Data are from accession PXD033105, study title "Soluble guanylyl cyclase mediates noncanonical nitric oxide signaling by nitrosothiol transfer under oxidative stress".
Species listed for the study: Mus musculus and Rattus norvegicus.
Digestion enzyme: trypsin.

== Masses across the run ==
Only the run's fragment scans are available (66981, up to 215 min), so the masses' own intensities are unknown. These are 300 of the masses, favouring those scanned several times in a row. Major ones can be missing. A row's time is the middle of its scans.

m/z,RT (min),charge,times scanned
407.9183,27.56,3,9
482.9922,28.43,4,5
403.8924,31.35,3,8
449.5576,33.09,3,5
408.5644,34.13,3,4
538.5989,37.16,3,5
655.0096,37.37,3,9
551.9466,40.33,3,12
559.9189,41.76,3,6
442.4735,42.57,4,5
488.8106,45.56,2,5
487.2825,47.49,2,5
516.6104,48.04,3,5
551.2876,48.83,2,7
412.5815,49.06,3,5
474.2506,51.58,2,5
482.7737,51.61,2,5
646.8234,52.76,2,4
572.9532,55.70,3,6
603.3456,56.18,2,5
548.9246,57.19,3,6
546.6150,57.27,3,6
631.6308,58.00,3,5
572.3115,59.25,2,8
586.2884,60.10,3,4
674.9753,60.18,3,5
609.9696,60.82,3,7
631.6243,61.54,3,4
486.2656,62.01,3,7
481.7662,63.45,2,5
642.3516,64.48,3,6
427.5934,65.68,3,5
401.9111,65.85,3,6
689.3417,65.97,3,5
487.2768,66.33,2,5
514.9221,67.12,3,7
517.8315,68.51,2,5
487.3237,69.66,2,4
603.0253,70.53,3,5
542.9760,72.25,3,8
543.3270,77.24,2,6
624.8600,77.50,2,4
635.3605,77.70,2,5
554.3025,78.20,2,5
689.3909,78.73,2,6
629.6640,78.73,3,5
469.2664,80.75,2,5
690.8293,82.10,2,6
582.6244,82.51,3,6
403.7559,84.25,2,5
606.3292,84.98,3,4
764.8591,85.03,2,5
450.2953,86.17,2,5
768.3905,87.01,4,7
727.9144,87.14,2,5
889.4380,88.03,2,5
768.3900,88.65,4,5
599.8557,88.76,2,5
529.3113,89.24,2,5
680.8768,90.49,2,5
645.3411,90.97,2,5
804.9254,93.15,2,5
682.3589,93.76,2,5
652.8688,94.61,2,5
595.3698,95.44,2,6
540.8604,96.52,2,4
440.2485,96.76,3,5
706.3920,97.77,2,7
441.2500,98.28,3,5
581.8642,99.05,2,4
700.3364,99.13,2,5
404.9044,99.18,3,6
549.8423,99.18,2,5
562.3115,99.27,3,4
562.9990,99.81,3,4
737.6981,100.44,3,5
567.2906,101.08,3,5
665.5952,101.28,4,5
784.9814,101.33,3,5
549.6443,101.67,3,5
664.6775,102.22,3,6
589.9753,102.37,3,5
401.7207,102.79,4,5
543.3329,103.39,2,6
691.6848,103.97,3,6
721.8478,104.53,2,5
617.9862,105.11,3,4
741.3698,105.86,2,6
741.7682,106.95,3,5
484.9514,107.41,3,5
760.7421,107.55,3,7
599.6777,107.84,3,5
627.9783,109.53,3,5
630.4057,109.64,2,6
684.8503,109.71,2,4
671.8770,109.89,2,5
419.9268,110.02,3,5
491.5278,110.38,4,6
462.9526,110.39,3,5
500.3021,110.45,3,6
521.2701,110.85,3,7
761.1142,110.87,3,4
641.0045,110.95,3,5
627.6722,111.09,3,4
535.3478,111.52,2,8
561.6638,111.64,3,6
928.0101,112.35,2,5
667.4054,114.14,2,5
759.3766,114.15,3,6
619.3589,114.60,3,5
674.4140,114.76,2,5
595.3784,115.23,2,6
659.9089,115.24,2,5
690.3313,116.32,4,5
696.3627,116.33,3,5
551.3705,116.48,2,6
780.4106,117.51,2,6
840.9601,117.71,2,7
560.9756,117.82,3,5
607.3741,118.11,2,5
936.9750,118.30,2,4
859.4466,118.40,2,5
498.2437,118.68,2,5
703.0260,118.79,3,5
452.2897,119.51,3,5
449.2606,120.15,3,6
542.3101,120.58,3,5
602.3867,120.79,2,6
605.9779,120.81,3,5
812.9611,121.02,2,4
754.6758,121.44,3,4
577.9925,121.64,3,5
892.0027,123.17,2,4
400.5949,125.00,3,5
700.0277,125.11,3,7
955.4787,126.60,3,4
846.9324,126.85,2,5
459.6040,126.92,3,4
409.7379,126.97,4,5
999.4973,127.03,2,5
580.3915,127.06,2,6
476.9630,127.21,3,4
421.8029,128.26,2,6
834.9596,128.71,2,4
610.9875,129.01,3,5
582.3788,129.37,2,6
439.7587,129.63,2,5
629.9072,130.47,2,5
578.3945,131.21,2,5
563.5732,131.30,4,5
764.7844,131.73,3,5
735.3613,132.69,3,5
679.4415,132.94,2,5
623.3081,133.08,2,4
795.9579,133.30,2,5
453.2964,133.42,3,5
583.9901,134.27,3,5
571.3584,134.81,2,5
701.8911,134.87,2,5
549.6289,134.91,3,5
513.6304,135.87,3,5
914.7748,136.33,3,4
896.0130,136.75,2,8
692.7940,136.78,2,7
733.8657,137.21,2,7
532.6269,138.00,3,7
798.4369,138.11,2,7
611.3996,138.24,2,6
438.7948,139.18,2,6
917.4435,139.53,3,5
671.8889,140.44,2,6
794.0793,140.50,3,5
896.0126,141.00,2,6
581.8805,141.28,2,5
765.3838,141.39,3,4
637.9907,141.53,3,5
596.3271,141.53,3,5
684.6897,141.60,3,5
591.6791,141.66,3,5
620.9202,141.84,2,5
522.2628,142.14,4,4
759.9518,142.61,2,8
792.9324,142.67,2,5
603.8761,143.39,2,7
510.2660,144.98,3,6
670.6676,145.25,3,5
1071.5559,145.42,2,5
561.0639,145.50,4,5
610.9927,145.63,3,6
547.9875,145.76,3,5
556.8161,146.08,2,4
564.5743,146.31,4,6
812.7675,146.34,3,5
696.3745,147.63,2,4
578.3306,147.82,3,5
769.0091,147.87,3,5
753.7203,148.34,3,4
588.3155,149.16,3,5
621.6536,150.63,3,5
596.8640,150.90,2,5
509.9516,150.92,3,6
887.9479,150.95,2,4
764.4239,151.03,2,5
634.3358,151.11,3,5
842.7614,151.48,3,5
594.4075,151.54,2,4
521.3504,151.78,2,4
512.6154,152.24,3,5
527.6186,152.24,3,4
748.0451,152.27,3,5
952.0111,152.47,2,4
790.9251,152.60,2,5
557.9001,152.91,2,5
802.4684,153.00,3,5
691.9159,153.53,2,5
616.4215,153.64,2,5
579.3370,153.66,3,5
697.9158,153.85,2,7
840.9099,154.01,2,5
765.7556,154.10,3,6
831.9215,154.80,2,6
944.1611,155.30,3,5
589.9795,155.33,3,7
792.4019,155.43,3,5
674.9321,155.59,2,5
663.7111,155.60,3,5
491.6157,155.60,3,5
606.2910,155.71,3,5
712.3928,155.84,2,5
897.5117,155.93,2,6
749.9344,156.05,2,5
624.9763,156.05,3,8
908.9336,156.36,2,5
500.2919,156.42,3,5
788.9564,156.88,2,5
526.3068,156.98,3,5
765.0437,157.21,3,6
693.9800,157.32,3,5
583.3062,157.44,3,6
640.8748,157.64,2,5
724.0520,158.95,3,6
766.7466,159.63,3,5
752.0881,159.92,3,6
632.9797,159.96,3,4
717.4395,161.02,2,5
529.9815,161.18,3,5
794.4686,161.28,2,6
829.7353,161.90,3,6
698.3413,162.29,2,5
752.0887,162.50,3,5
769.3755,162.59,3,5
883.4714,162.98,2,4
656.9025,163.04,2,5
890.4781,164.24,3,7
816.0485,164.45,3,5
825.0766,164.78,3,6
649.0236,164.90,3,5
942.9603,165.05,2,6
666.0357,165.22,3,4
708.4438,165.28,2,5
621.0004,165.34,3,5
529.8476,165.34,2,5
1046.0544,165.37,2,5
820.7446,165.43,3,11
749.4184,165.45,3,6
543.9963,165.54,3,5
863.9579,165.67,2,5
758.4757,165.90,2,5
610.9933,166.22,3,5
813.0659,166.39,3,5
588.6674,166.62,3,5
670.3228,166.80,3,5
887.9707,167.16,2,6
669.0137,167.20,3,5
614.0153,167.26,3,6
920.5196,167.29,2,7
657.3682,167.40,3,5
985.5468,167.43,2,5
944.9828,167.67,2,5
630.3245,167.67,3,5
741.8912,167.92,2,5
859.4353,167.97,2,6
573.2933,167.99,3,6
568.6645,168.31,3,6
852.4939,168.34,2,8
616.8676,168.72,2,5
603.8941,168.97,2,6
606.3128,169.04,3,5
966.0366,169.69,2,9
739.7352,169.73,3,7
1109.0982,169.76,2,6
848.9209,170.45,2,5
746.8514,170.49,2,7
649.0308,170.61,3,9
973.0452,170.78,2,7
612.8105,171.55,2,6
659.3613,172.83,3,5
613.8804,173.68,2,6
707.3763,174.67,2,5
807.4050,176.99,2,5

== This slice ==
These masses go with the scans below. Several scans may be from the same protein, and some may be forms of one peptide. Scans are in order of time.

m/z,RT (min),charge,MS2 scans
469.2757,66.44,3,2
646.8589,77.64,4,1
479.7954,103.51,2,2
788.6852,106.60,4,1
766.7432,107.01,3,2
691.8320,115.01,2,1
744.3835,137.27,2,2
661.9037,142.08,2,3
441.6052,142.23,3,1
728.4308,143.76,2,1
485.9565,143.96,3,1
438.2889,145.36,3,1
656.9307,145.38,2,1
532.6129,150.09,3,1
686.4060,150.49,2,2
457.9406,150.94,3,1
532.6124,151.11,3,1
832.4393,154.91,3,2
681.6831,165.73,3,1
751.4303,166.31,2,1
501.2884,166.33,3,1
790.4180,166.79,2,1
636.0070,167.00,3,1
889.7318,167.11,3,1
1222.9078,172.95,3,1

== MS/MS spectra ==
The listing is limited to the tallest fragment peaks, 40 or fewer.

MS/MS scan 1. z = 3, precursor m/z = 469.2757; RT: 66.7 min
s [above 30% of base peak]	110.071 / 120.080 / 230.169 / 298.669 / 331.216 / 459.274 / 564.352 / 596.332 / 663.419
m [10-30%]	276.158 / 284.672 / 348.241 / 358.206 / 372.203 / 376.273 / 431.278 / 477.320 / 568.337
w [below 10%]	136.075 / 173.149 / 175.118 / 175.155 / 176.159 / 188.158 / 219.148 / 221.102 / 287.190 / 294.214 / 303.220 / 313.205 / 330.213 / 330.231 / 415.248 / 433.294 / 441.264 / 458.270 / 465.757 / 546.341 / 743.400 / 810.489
What each peak is:
376.273  y1
477.320  y2
564.352  y3
663.419  y4
810.489  y5
331.216  b1
459.274  b2
596.332  b3
298.669  b3^2
743.400  b4
372.203  b4^2
546.341  y3-18
441.264  b2-18
303.220  a1
431.278  a2
568.337  a3
110.071  imm. H
120.080  imm. F
230.169  tag ion
Proposed peptide: [TMT6plex]-TQHFVSTK[TMT6plex] - high

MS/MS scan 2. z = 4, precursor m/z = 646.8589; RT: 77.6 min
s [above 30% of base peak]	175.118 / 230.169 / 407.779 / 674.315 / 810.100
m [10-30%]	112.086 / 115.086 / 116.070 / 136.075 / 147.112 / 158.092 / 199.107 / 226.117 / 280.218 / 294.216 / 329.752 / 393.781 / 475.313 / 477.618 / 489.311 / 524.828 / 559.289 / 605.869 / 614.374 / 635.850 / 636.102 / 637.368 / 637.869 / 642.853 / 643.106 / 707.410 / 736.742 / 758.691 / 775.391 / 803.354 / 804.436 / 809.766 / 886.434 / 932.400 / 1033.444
What each peak is:
175.118  y1
775.391  y7
294.216  b1^2
407.779  b3^2
489.311  b4^2
524.828  b5^2
637.869  b7^2
477.618  b8^3
736.742  b16^3
158.092  y1-17
707.410  b8-17^2
112.086  imm. R-17
136.075  imm. Y
230.169  tag ion
Proposed peptide: [TMT6plex]-K[TMT6plex]VQYAPERPGPQPTAETTR - high

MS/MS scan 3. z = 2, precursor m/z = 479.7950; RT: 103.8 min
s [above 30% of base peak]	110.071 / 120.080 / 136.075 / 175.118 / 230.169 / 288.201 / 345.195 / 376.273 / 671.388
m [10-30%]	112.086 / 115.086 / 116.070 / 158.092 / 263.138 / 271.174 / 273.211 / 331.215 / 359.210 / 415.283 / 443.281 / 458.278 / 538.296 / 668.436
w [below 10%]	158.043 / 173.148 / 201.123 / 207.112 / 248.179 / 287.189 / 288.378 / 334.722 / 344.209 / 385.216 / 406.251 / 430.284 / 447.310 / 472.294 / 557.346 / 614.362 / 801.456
What each peak is: none
Proposed peptide: unassigned

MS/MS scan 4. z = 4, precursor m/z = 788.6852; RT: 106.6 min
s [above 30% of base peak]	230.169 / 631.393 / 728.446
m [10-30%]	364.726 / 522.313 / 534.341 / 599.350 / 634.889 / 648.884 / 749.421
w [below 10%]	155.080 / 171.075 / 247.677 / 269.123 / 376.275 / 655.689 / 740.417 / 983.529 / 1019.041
What each peak is:
376.275  y1
534.341  y3
631.393  y4
728.446  y5
364.726  y5^2
522.313  b7^2
599.350  b9^2
648.884  b10^2
749.421  b13^2
740.417  b13-18^2
155.080  internal-PG
269.123  internal-GGPG
230.169  tag ion
Proposed peptide: [TMT6plex]-K[TMT6plex]TGSPGGPGVGGSPGGGAAGASTSLPPSAK[TMT6plex] - fairly high

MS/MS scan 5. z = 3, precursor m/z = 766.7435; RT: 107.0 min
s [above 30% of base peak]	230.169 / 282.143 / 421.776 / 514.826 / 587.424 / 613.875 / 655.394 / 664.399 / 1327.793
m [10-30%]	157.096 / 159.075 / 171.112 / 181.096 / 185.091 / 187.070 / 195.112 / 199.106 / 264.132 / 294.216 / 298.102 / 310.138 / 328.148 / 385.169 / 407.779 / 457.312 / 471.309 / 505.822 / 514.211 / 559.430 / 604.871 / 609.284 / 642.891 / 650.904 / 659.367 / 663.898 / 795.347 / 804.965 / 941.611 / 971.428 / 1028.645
What each peak is:
971.428  y10
587.424  b1
294.216  b1^2
421.776  b4^2
941.611  b5
471.309  b5^2
1028.645  b6
514.826  b6^2
613.875  b8^2
1327.793  b9
664.399  b9^2
804.965  b12^2
159.075  y2-18
505.822  b6-18^2
604.871  b8-18^2
655.394  b9-18^2
559.430  a1
157.096  internal-SP-28
171.112  internal-PT-28
181.096  internal-PT-18
185.091  internal-SP
187.070  internal-EG
195.112  internal-PP
199.106  internal-PT
264.132  internal-PPS-18
282.143  internal-PPS
310.138  internal-PTE-18
328.148  internal-PTE
385.169  internal-PTEG
514.211  internal-PTEGE
609.284  internal-PPSPTE
230.169  tag ion
Proposed peptide: [TMT6plex]-K[TMT6plex]PASVSPTTPPSPTEGEAS - fairly high

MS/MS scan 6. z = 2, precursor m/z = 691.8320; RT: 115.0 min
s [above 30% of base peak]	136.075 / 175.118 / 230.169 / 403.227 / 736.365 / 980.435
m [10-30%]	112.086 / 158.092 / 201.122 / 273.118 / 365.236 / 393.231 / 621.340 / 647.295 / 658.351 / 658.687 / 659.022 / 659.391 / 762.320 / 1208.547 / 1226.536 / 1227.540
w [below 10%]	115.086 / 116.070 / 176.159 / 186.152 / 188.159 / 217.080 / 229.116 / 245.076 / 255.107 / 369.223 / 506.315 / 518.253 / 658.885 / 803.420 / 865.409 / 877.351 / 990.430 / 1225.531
What each peak is:
175.118  y1
403.227  y3
518.253  y4
647.295  y5
762.320  y6
877.351  y7
990.430  y8
393.231  b1
506.315  b2
621.340  b3
736.365  b4
865.409  b5
980.435  b6
1208.547  b8
158.092  y1-17
273.118  y2-17
365.236  a1
201.122  internal-ID-28
217.080  internal-DE-28
229.116  internal-ID
245.076  internal-DE
112.086  imm. R-17
136.075  imm. Y
230.169  tag ion
Proposed peptide: [TMT6plex]-YIDDEDLDR - high

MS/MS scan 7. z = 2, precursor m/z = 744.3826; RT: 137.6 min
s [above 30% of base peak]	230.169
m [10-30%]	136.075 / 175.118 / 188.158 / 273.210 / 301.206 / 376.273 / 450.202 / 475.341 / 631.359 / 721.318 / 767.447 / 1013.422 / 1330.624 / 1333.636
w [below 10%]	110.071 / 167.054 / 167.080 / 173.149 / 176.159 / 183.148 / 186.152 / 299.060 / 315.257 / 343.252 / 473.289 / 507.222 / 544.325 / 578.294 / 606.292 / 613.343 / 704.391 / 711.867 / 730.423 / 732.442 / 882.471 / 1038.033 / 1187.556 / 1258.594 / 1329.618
What each peak is:
376.273  y1
475.341  y2
767.447  y4
882.471  y5
1187.556  y8
301.206  b1
450.202  b2
507.222  b3
606.292  b4
721.318  b5
1013.422  b7
273.210  a1
578.294  a4
136.075  imm. Y
230.169  tag ion
Proposed peptide: [TMT6plex]-AC[Methylthio]GVDYEVK[TMT6plex] - high

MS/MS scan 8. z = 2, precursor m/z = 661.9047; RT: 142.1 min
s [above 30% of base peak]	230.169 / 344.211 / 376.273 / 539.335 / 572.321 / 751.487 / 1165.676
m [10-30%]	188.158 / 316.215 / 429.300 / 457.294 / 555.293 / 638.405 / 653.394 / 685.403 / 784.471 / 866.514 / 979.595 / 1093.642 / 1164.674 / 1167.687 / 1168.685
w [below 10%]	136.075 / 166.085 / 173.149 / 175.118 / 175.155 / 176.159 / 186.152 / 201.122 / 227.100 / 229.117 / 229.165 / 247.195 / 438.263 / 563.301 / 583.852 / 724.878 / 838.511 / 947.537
What each peak is:
376.273  y1
539.335  y2
638.405  y3
751.487  y4
866.514  y5
979.595  y6
344.211  b1
457.294  b2
572.321  b3
685.403  b4
784.471  b5
947.537  b6
555.293  b3-17
316.215  a1
429.300  a2
653.394  prec-17^2
201.122  internal-ID-28
229.117  internal-ID
136.075  imm. Y
230.169  tag ion
Proposed peptide: [TMT6plex]-NIDLVYK[TMT6plex] - high

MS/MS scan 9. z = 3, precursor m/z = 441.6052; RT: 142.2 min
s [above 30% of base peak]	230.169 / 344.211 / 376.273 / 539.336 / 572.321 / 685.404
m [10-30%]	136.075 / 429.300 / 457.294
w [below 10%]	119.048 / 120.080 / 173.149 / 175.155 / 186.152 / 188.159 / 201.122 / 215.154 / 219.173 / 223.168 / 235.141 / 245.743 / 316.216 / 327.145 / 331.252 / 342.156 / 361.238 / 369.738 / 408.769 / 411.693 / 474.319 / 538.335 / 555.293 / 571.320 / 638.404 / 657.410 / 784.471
Same neutral mass as scan 8, in a different charge state and at about the same time. Recurring here: scan 8's b1, b2, b3, b4, b5, y1, y2 and y3.
What each peak is:
376.273  y1
539.336  y2
638.404  y3
344.211  b1
457.294  b2
572.321  b3
685.404  b4
784.471  b5
555.293  b3-17
316.216  a1
429.300  a2
657.410  a4
136.075  imm. Y
230.169  tag ion
Proposed peptide: [TMT6plex]-NIDLVYK[TMT6plex] - high

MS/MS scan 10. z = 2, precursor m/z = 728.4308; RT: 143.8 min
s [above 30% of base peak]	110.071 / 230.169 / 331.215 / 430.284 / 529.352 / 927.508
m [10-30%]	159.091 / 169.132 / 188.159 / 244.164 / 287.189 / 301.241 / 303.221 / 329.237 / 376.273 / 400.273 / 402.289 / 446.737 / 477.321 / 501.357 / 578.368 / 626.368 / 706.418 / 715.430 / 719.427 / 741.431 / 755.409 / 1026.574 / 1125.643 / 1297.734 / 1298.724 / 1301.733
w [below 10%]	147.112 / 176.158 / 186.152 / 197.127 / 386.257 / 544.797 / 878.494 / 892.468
What each peak is:
376.273  y1
477.321  y2
578.368  y3
741.431  y4
927.508  y5
1026.574  y6
1125.643  y7
331.215  b1
430.284  b2
529.352  b3
715.430  b4
878.494  b5
303.221  a1
402.289  a2
501.357  a3
719.427  prec-18^2
159.091  imm. W
230.169  tag ion
Proposed peptide: [TMT6plex]-TVVWYTTK[TMT6plex] - high

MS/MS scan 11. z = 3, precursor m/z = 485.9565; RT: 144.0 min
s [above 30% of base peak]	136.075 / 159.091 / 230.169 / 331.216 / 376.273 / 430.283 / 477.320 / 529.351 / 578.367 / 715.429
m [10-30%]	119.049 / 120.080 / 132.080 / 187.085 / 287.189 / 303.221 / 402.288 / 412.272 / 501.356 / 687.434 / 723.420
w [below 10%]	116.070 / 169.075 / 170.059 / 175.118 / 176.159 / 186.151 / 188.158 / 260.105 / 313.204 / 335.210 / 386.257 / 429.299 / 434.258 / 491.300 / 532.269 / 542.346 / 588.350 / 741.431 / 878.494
Same neutral mass as scan 10, in a different charge state and at about the same time. Recurring here: scan 10's b2, b3, b4, b5, y1, y2, y3 and y4.
What each peak is:
376.273  y1
477.320  y2
578.367  y3
741.431  y4
331.216  b1
430.283  b2
529.351  b3
715.429  b4
878.494  b5
723.420  y4-18
412.272  b2-18
303.221  a1
402.288  a2
501.356  a3
687.434  a4
136.075  imm. Y
159.091  imm. W
230.169  tag ion
Proposed peptide: [TMT6plex]-TVVWYTTK[TMT6plex] - high

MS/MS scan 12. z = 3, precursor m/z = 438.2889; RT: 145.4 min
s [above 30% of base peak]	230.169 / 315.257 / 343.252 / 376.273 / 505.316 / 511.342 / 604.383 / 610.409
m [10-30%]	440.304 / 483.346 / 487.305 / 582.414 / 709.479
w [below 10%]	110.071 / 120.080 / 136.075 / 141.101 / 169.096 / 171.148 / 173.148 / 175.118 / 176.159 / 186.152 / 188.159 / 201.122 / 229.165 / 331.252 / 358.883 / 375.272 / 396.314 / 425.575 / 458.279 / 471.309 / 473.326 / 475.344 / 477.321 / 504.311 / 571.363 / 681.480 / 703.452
What each peak is:
376.273  y1
505.316  y2
604.383  y3
703.452  y4
343.252  b1
440.304  b2
511.342  b3
610.409  b4
709.479  b5
487.305  y2-18
315.257  a1
483.346  a3
582.414  a4
681.480  a5
141.101  internal-PA-28
169.096  internal-PA
230.169  tag ion
Proposed peptide: [TMT6plex]-IPAVVVEK[TMT6plex] - high

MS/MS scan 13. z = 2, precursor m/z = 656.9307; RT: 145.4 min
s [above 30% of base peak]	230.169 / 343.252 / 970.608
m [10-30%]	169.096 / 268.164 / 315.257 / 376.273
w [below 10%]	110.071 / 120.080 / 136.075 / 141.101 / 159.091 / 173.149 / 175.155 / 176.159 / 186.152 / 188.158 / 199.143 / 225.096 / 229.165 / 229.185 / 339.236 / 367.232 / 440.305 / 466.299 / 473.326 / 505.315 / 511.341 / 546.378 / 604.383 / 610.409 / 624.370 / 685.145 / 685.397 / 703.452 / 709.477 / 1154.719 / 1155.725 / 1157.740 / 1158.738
Same neutral mass as scan 12, at another charge and at about the same time. The peaks in common include that scan's b2, b3, b4, b5, y1, y2, y3 and y4.
What each peak is:
376.273  y1
505.315  y2
604.383  y3
703.452  y4
970.608  y7
343.252  b1
440.305  b2
511.341  b3
610.409  b4
709.477  b5
315.257  a1
141.101  internal-PA-28
169.096  internal-PA
199.143  internal-VV
268.164  internal-PAV
367.232  internal-PAVV
466.299  internal-PAVVV
230.169  tag ion
Proposed peptide: [TMT6plex]-IPAVVVEK[TMT6plex] - high

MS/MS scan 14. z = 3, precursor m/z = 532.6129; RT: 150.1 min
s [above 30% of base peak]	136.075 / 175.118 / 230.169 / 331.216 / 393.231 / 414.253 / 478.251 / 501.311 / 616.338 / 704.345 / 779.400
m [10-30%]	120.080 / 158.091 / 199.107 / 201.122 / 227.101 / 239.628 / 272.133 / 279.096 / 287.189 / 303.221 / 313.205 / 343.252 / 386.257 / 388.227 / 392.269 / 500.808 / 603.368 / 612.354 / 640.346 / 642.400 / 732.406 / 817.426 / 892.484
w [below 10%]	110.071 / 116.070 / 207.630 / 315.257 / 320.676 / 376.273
What each peak is:
175.118  y1
388.227  y3
501.311  y4
616.338  y5
779.400  y6
892.484  y7
331.216  b1
478.251  b2
704.345  b4
817.426  b5
158.091  y1-17
272.133  y2-17
414.253  b2-64
640.346  b4-64
303.221  a1
199.107  internal-PE-28
227.101  internal-PE
279.096  internal-YD
136.075  imm. Y
230.169  tag ion
Proposed peptide: [TMT6plex]-TM[Oxidation]PELYDLVNR - high

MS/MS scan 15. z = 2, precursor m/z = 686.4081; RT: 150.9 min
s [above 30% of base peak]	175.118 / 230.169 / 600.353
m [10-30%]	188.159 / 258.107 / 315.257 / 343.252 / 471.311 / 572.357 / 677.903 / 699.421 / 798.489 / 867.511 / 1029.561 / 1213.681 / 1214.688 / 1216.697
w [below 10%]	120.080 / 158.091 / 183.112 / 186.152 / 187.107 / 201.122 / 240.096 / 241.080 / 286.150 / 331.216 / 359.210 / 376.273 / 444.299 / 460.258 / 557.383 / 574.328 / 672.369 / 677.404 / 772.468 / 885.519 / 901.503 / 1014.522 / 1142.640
What each peak is:
175.118  y1
574.328  y5
772.468  y7
901.503  y8
1029.561  y9
343.252  b1
471.311  b2
600.353  b3
699.421  b4
798.489  b5
885.519  b6
158.091  y1-17
286.150  y2-17
867.511  b6-18
315.257  a1
572.357  a3
677.404  prec-18^2
183.112  internal-SL-18
187.107  internal-VS
201.122  internal-SL
240.096  internal-QE-18
258.107  internal-QE
230.169  tag ion
Proposed peptide: [TMT6plex]-IQEVVSLAQR - high

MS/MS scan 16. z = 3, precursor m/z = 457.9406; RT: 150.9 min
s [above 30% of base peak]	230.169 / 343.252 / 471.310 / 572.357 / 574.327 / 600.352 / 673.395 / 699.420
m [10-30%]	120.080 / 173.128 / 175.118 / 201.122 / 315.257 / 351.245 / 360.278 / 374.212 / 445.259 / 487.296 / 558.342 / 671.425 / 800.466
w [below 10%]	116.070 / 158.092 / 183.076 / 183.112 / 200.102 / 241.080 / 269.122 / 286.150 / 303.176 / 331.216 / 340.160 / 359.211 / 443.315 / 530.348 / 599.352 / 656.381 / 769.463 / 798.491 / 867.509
The same neutral mass as scan 15, in a different charge state and at about the same time. The peaks in common include scan 15's b1, b2, b3, b4, b5, y1 and y5.
What each peak is:
175.118  y1
303.176  y2
374.212  y3
487.296  y4
574.327  y5
673.395  y6
343.252  b1
471.310  b2
600.352  b3
699.420  b4
798.491  b5
158.092  y1-17
286.150  y2-17
867.509  b6-18
315.257  a1
443.315  a2
572.357  a3
671.425  a4
173.128  internal-SL-28
183.112  internal-SL-18
200.102  internal-AQ
201.122  internal-SL
230.169  tag ion
Proposed peptide: [TMT6plex]-IQEVVSLAQR - high

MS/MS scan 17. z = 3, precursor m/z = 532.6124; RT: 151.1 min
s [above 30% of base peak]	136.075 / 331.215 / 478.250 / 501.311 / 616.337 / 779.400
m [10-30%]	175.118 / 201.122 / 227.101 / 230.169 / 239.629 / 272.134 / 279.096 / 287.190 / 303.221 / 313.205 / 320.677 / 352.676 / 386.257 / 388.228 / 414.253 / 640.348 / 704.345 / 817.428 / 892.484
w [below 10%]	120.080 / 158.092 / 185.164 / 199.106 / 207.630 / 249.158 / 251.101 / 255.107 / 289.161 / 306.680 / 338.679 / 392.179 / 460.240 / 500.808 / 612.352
The same precursor as scan 14. Recurring here: that scan's b4, b5, y1, y3, y4, y5, y6 and y7.
What each peak is:
175.118  y1
289.161  y2
388.228  y3
501.311  y4
616.337  y5
779.400  y6
892.484  y7
331.215  b1
478.250  b2
704.345  b4
817.428  b5
158.092  y1-17
272.134  y2-17
414.253  b2-64
460.240  b2-18
640.348  b4-64
303.221  a1
199.106  internal-PE-28
227.101  internal-PE
251.101  internal-YD-28
279.096  internal-YD
392.179  internal-LYD
136.075  imm. Y
230.169  tag ion
Proposed peptide: [TMT6plex]-TM[Oxidation]PELYDLVNR - high

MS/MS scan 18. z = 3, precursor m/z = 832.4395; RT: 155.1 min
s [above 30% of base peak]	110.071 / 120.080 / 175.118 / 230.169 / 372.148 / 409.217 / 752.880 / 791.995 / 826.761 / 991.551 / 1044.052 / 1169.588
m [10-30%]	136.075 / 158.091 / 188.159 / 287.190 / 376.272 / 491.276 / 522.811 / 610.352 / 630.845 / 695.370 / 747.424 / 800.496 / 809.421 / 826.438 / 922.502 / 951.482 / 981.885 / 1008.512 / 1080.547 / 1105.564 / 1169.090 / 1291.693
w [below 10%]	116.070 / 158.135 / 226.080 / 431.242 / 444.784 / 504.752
What each peak is:
175.118  y1
409.217  y3
991.551  y8
287.190  b1
431.242  b3
522.811  b6^2
630.845  b8^2
695.370  b9^2
752.880  b10^2
809.421  b11^2
922.502  b13^2
1044.052  b15^2
158.091  y1-17
826.438  prec-18^3
826.761  prec-17^3
120.080  imm. F
230.169  tag ion
Proposed peptide: [TMT6plex]-GGSK[TMT6plex]QQSEEDLLLQDFSR - high
Probable co-eluting peptide: [TMT6plex]-GFGFGQGAGALVHSE, charge 2, m/z 831.92; its peaks: y3 372.148, b3 491.276, b8 951.482, b12 1291.693

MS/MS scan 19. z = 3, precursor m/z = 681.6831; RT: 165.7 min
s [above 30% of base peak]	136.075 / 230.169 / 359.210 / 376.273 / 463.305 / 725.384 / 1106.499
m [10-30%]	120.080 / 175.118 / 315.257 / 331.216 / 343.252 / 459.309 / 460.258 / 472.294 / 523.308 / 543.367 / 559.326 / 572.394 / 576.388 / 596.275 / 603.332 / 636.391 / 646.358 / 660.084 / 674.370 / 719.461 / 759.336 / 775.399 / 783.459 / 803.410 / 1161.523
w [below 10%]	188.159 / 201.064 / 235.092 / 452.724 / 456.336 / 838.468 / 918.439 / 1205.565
What each peak is:
376.273  y1
523.308  y2
636.391  y3
783.459  y4
359.210  b1
472.294  b2
603.332  b3
674.370  b4
803.410  b5
918.439  b6
1161.523  b8
459.309  y2-64
572.394  y3-64
719.461  y4-64
331.216  a1
120.080  imm. F
230.169  tag ion
Proposed peptide: [TMT6plex]-EIMAEDDQVFLM[Oxidation]K[TMT6plex] - fairly high
Probable co-eluting peptide: [TMT6plex]-ETVSEESNVLC[Methylthio]LSK[TMT6plex], charge 3, m/z 681.35; its peaks: b2 460.258, y2 463.305, b3 559.326, y3 576.388, b4 646.358, y4 725.384, b5 775.399, y5 838.468

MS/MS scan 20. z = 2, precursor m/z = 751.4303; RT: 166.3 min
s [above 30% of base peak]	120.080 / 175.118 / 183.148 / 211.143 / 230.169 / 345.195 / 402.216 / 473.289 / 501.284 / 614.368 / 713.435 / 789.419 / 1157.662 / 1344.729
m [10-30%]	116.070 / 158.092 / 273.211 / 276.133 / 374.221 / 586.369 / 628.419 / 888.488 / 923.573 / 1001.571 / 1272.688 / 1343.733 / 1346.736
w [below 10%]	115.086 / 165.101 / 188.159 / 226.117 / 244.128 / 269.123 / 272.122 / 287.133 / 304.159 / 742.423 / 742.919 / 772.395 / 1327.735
What each peak is:
175.118  y1
304.159  y2
789.419  y6
888.488  y7
1001.571  y8
1157.662  y10
345.195  b1
402.216  b2
501.284  b3
614.368  b4
713.435  b5
923.573  b7
1327.735  b10
158.092  y1-17
287.133  y2-17
772.395  y6-17
374.221  a2
473.289  a3
586.369  a4
742.423  prec-18^2
742.919  prec-17^2
183.148  internal-PI-28
211.143  internal-PI
276.133  internal-FQ
120.080  imm. F
230.169  tag ion
Proposed peptide: [TMT6plex]-DGVIVPIFQER - high

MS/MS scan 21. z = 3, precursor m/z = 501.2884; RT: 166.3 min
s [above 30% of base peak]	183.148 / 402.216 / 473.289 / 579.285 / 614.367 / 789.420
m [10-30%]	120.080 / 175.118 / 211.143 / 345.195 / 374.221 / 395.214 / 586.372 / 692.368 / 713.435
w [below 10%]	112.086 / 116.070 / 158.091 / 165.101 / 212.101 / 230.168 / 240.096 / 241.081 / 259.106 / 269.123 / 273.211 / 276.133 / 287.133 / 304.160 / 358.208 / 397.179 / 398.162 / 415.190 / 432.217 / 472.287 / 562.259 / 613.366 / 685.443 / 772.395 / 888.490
The same neutral mass as scan 20, in a different charge state and at about the same time. The peaks in common include scan 20's b1, b2, b4, b5, y1, y2, y6 and y7.
What each peak is:
175.118  y1
304.160  y2
432.217  y3
579.285  y4
692.368  y5
789.420  y6
395.214  y6^2
888.490  y7
345.195  b1
402.216  b2
614.367  b4
713.435  b5
158.091  y1-17
287.133  y2-17
415.190  y3-17
562.259  y4-17
772.395  y6-17
374.221  a2
473.289  a3
586.372  a4
685.443  a5
183.148  internal-PI-28
211.143  internal-PI
276.133  internal-FQ
358.208  internal-PIF
112.086  imm. R-17
120.080  imm. F
230.168  tag ion
Proposed peptide: [TMT6plex]-DGVIVPIFQER - high

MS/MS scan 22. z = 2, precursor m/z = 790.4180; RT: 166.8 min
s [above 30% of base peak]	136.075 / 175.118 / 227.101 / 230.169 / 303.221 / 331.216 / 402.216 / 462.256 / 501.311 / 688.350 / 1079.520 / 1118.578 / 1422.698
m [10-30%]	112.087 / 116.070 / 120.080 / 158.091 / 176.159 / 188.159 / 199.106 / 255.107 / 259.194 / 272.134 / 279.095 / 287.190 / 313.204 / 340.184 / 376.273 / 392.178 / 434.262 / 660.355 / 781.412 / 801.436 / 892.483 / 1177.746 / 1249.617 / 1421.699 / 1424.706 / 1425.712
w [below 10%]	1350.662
Compared with scan 17, the neutral mass is about 15.99 Da lighter. Recurring here: scan 17's b1, y1, y4 and y7. Moved by the same mass: that scan's b2 to 462.256, b4 to 688.350, b5 to 801.436.
What each peak is:
175.118  y1
501.311  y4
892.483  y7
1118.578  y9
1249.617  y10
331.216  b1
462.256  b2
688.350  b4
801.436  b5
1079.520  b7
158.091  y1-17
272.134  y2-17
303.221  a1
434.262  a2
660.355  a4
781.412  prec-18^2
199.106  internal-PE-28
227.101  internal-PE
279.095  internal-YD
340.184  internal-PEL
392.178  internal-LYD
112.087  imm. R-17
136.075  imm. Y
230.169  tag ion
Proposed peptide: [TMT6plex]-TMPELYDLVNR - high

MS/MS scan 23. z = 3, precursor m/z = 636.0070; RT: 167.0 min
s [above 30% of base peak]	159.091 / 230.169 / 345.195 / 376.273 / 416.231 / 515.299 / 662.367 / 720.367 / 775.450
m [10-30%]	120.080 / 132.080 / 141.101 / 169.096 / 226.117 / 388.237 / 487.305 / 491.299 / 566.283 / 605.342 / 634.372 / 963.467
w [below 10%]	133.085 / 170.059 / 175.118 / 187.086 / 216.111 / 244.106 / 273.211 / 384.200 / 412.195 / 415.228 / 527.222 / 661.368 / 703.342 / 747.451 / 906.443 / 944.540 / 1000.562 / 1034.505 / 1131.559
What each peak is:
376.273  y1
491.299  y2
605.342  y3
720.367  y4
906.443  y5
963.467  y6
1034.505  y7
1131.559  y8
566.283  y8^2
345.195  b1
416.231  b2
515.299  b3
662.367  b4
775.450  b5
1000.562  b8
703.342  y4-17
388.237  a2
487.305  a3
634.372  a4
747.451  a5
141.101  internal-PA-28
169.096  internal-PA
216.111  internal-GW-28
226.117  internal-PAG
244.106  internal-GW
412.195  internal-PAGW
527.222  internal-PAGWD
120.080  imm. F
159.091  imm. W
230.169  tag ion
Proposed peptide: [TMT6plex]-DAVFIPAGWDNDK[TMT6plex] - high

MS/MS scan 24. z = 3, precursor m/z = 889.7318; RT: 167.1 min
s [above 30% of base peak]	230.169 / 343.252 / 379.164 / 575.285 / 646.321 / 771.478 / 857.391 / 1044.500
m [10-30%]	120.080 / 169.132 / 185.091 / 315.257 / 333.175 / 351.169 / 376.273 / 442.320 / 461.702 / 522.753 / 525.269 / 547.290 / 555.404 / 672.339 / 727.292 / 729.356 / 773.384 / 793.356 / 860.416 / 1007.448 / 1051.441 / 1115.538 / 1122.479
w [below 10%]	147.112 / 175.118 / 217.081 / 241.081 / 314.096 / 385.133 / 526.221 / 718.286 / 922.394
What each peak is:
376.273  y1
525.269  y2
672.339  y3
773.384  y4
860.416  y5
1044.500  y7
522.753  y7^2
1115.538  y8
379.164  b1
575.285  b3
646.321  b4
793.356  b5
922.394  b6
1051.441  b7
1122.479  b8
729.356  b5-64
351.169  a1
547.290  a3
185.091  internal-PS
217.081  internal-DT
120.080  imm. F
230.169  tag ion
Proposed peptide: [TMT6plex]-C[Methylthio]PVAM[Oxidation]EEADDTVAPSSTFC[Methylthio]K[TMT6plex] - high

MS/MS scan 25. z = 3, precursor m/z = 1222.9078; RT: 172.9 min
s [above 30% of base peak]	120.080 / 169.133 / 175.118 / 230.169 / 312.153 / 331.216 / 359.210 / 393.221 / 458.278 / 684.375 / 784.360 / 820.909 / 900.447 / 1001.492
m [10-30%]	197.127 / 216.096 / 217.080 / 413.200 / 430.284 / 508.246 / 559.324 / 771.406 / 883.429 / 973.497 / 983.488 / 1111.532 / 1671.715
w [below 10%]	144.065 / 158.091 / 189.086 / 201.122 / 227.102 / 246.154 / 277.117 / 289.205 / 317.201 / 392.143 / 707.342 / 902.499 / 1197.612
What each peak is:
175.118  y1
246.154  y2
393.221  y3
508.246  y4
784.360  y6
883.429  y7
1111.532  y9
1671.715  y14
359.210  b1
458.278  b2
684.375  b4
771.406  b5
900.447  b6
1001.492  b7
1197.612  b9
158.091  y1-17
983.488  b7-18
331.216  a1
430.284  a2
973.497  a7
169.133  internal-VP-28
189.086  internal-ES-28
197.127  internal-VP
216.096  internal-TN
217.080  internal-ES
227.102  internal-PE
277.117  internal-FE
312.153  internal-PVD
392.143  internal-FED
413.200  internal-VPES
120.080  imm. F
230.169  tag ion
Proposed peptide: [TMT6plex]-EVPESETPVDTNLIELDTNDDDIVFEDFAR - high

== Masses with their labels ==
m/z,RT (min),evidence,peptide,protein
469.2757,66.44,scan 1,[TMT6plex]-TQHFVSTK[TMT6plex],Fuca1
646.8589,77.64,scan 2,[TMT6plex]-K[TMT6plex]VQYAPERPGPQPTAETTR,Arrb1
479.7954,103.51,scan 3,not assigned,-
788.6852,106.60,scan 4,[TMT6plex]-K[TMT6plex]TGSPGGPGVGGSPGGGAAGASTSLPPSAK[TMT6plex],Dync1li1
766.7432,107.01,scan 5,[TMT6plex]-K[TMT6plex]PASVSPTTPPSPTEGEAS,Dync1li1
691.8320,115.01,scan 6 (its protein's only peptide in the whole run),[TMT6plex]-YIDDEDLDR,Bud13 (rests on one peptide)
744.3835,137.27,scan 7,[TMT6plex]-AC[Methylthio]GVDYEVK[TMT6plex],Arrb1
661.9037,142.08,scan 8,[TMT6plex]-NIDLVYK[TMT6plex],Dync1li1
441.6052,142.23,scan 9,[TMT6plex]-NIDLVYK[TMT6plex],Dync1li1
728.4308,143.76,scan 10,[TMT6plex]-TVVWYTTK[TMT6plex],Fuca1
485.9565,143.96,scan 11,[TMT6plex]-TVVWYTTK[TMT6plex],Fuca1
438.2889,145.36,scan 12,[TMT6plex]-IPAVVVEK[TMT6plex],Dync1li1
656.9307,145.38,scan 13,[TMT6plex]-IPAVVVEK[TMT6plex],Dync1li1
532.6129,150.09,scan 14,[TMT6plex]-TM[Oxidation]PELYDLVNR,Fuca1
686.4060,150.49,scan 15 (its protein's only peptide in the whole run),[TMT6plex]-IQEVVSLAQR,Ccdc141 (rests on one peptide)
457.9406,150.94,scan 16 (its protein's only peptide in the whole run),[TMT6plex]-IQEVVSLAQR,Ccdc141 (rests on one peptide)
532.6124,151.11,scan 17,[TMT6plex]-TM[Oxidation]PELYDLVNR,Fuca1
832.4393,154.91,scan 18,[TMT6plex]-GGSK[TMT6plex]QQSEEDLLLQDFSR,Ssr3
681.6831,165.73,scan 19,[TMT6plex]-EIMAEDDQVFLM[Oxidation]K[TMT6plex],Dync1li1
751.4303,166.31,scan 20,[TMT6plex]-DGVIVPIFQER,Fuca1
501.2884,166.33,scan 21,[TMT6plex]-DGVIVPIFQER,Fuca1
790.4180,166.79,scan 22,[TMT6plex]-TMPELYDLVNR,Fuca1
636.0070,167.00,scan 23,[TMT6plex]-DAVFIPAGWDNDK[TMT6plex],Dync1li1
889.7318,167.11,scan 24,[TMT6plex]-C[Methylthio]PVAM[Oxidation]EEADDTVAPSSTFC[Methylthio]K[TMT6plex],Arrb1
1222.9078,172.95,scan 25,[TMT6plex]-EVPESETPVDTNLIELDTNDDDIVFEDFAR,Arrb1

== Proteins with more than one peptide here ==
- Scans 1, 10, 11, 14, 17, 20, 21 and 22: 4 peptides of Tissue alpha-L-fucosidase (Fuca1, P17164, Rattus norvegicus). These scans cover residues 199-217, 340-350 and 380-387 of its 462 residues.
- Scans 2, 7, 24 and 25: 4 peptides of Beta-arrestin-1 (Arrb1, P29066, Rattus norvegicus). These scans cover residues 139-147, 170-188, 251-270 and 364-393 of its 418 residues.
- Scans 4, 5, 8, 9, 12, 13, 19 and 23: 6 peptides of Cytoplasmic dynein 1 light intermediate chain 1 (Dync1li1, Q9QXU8, Rattus norvegicus). These scans cover residues 292-298, 311-331, 366-378, 455-484 and 505-523 of its 523 residues.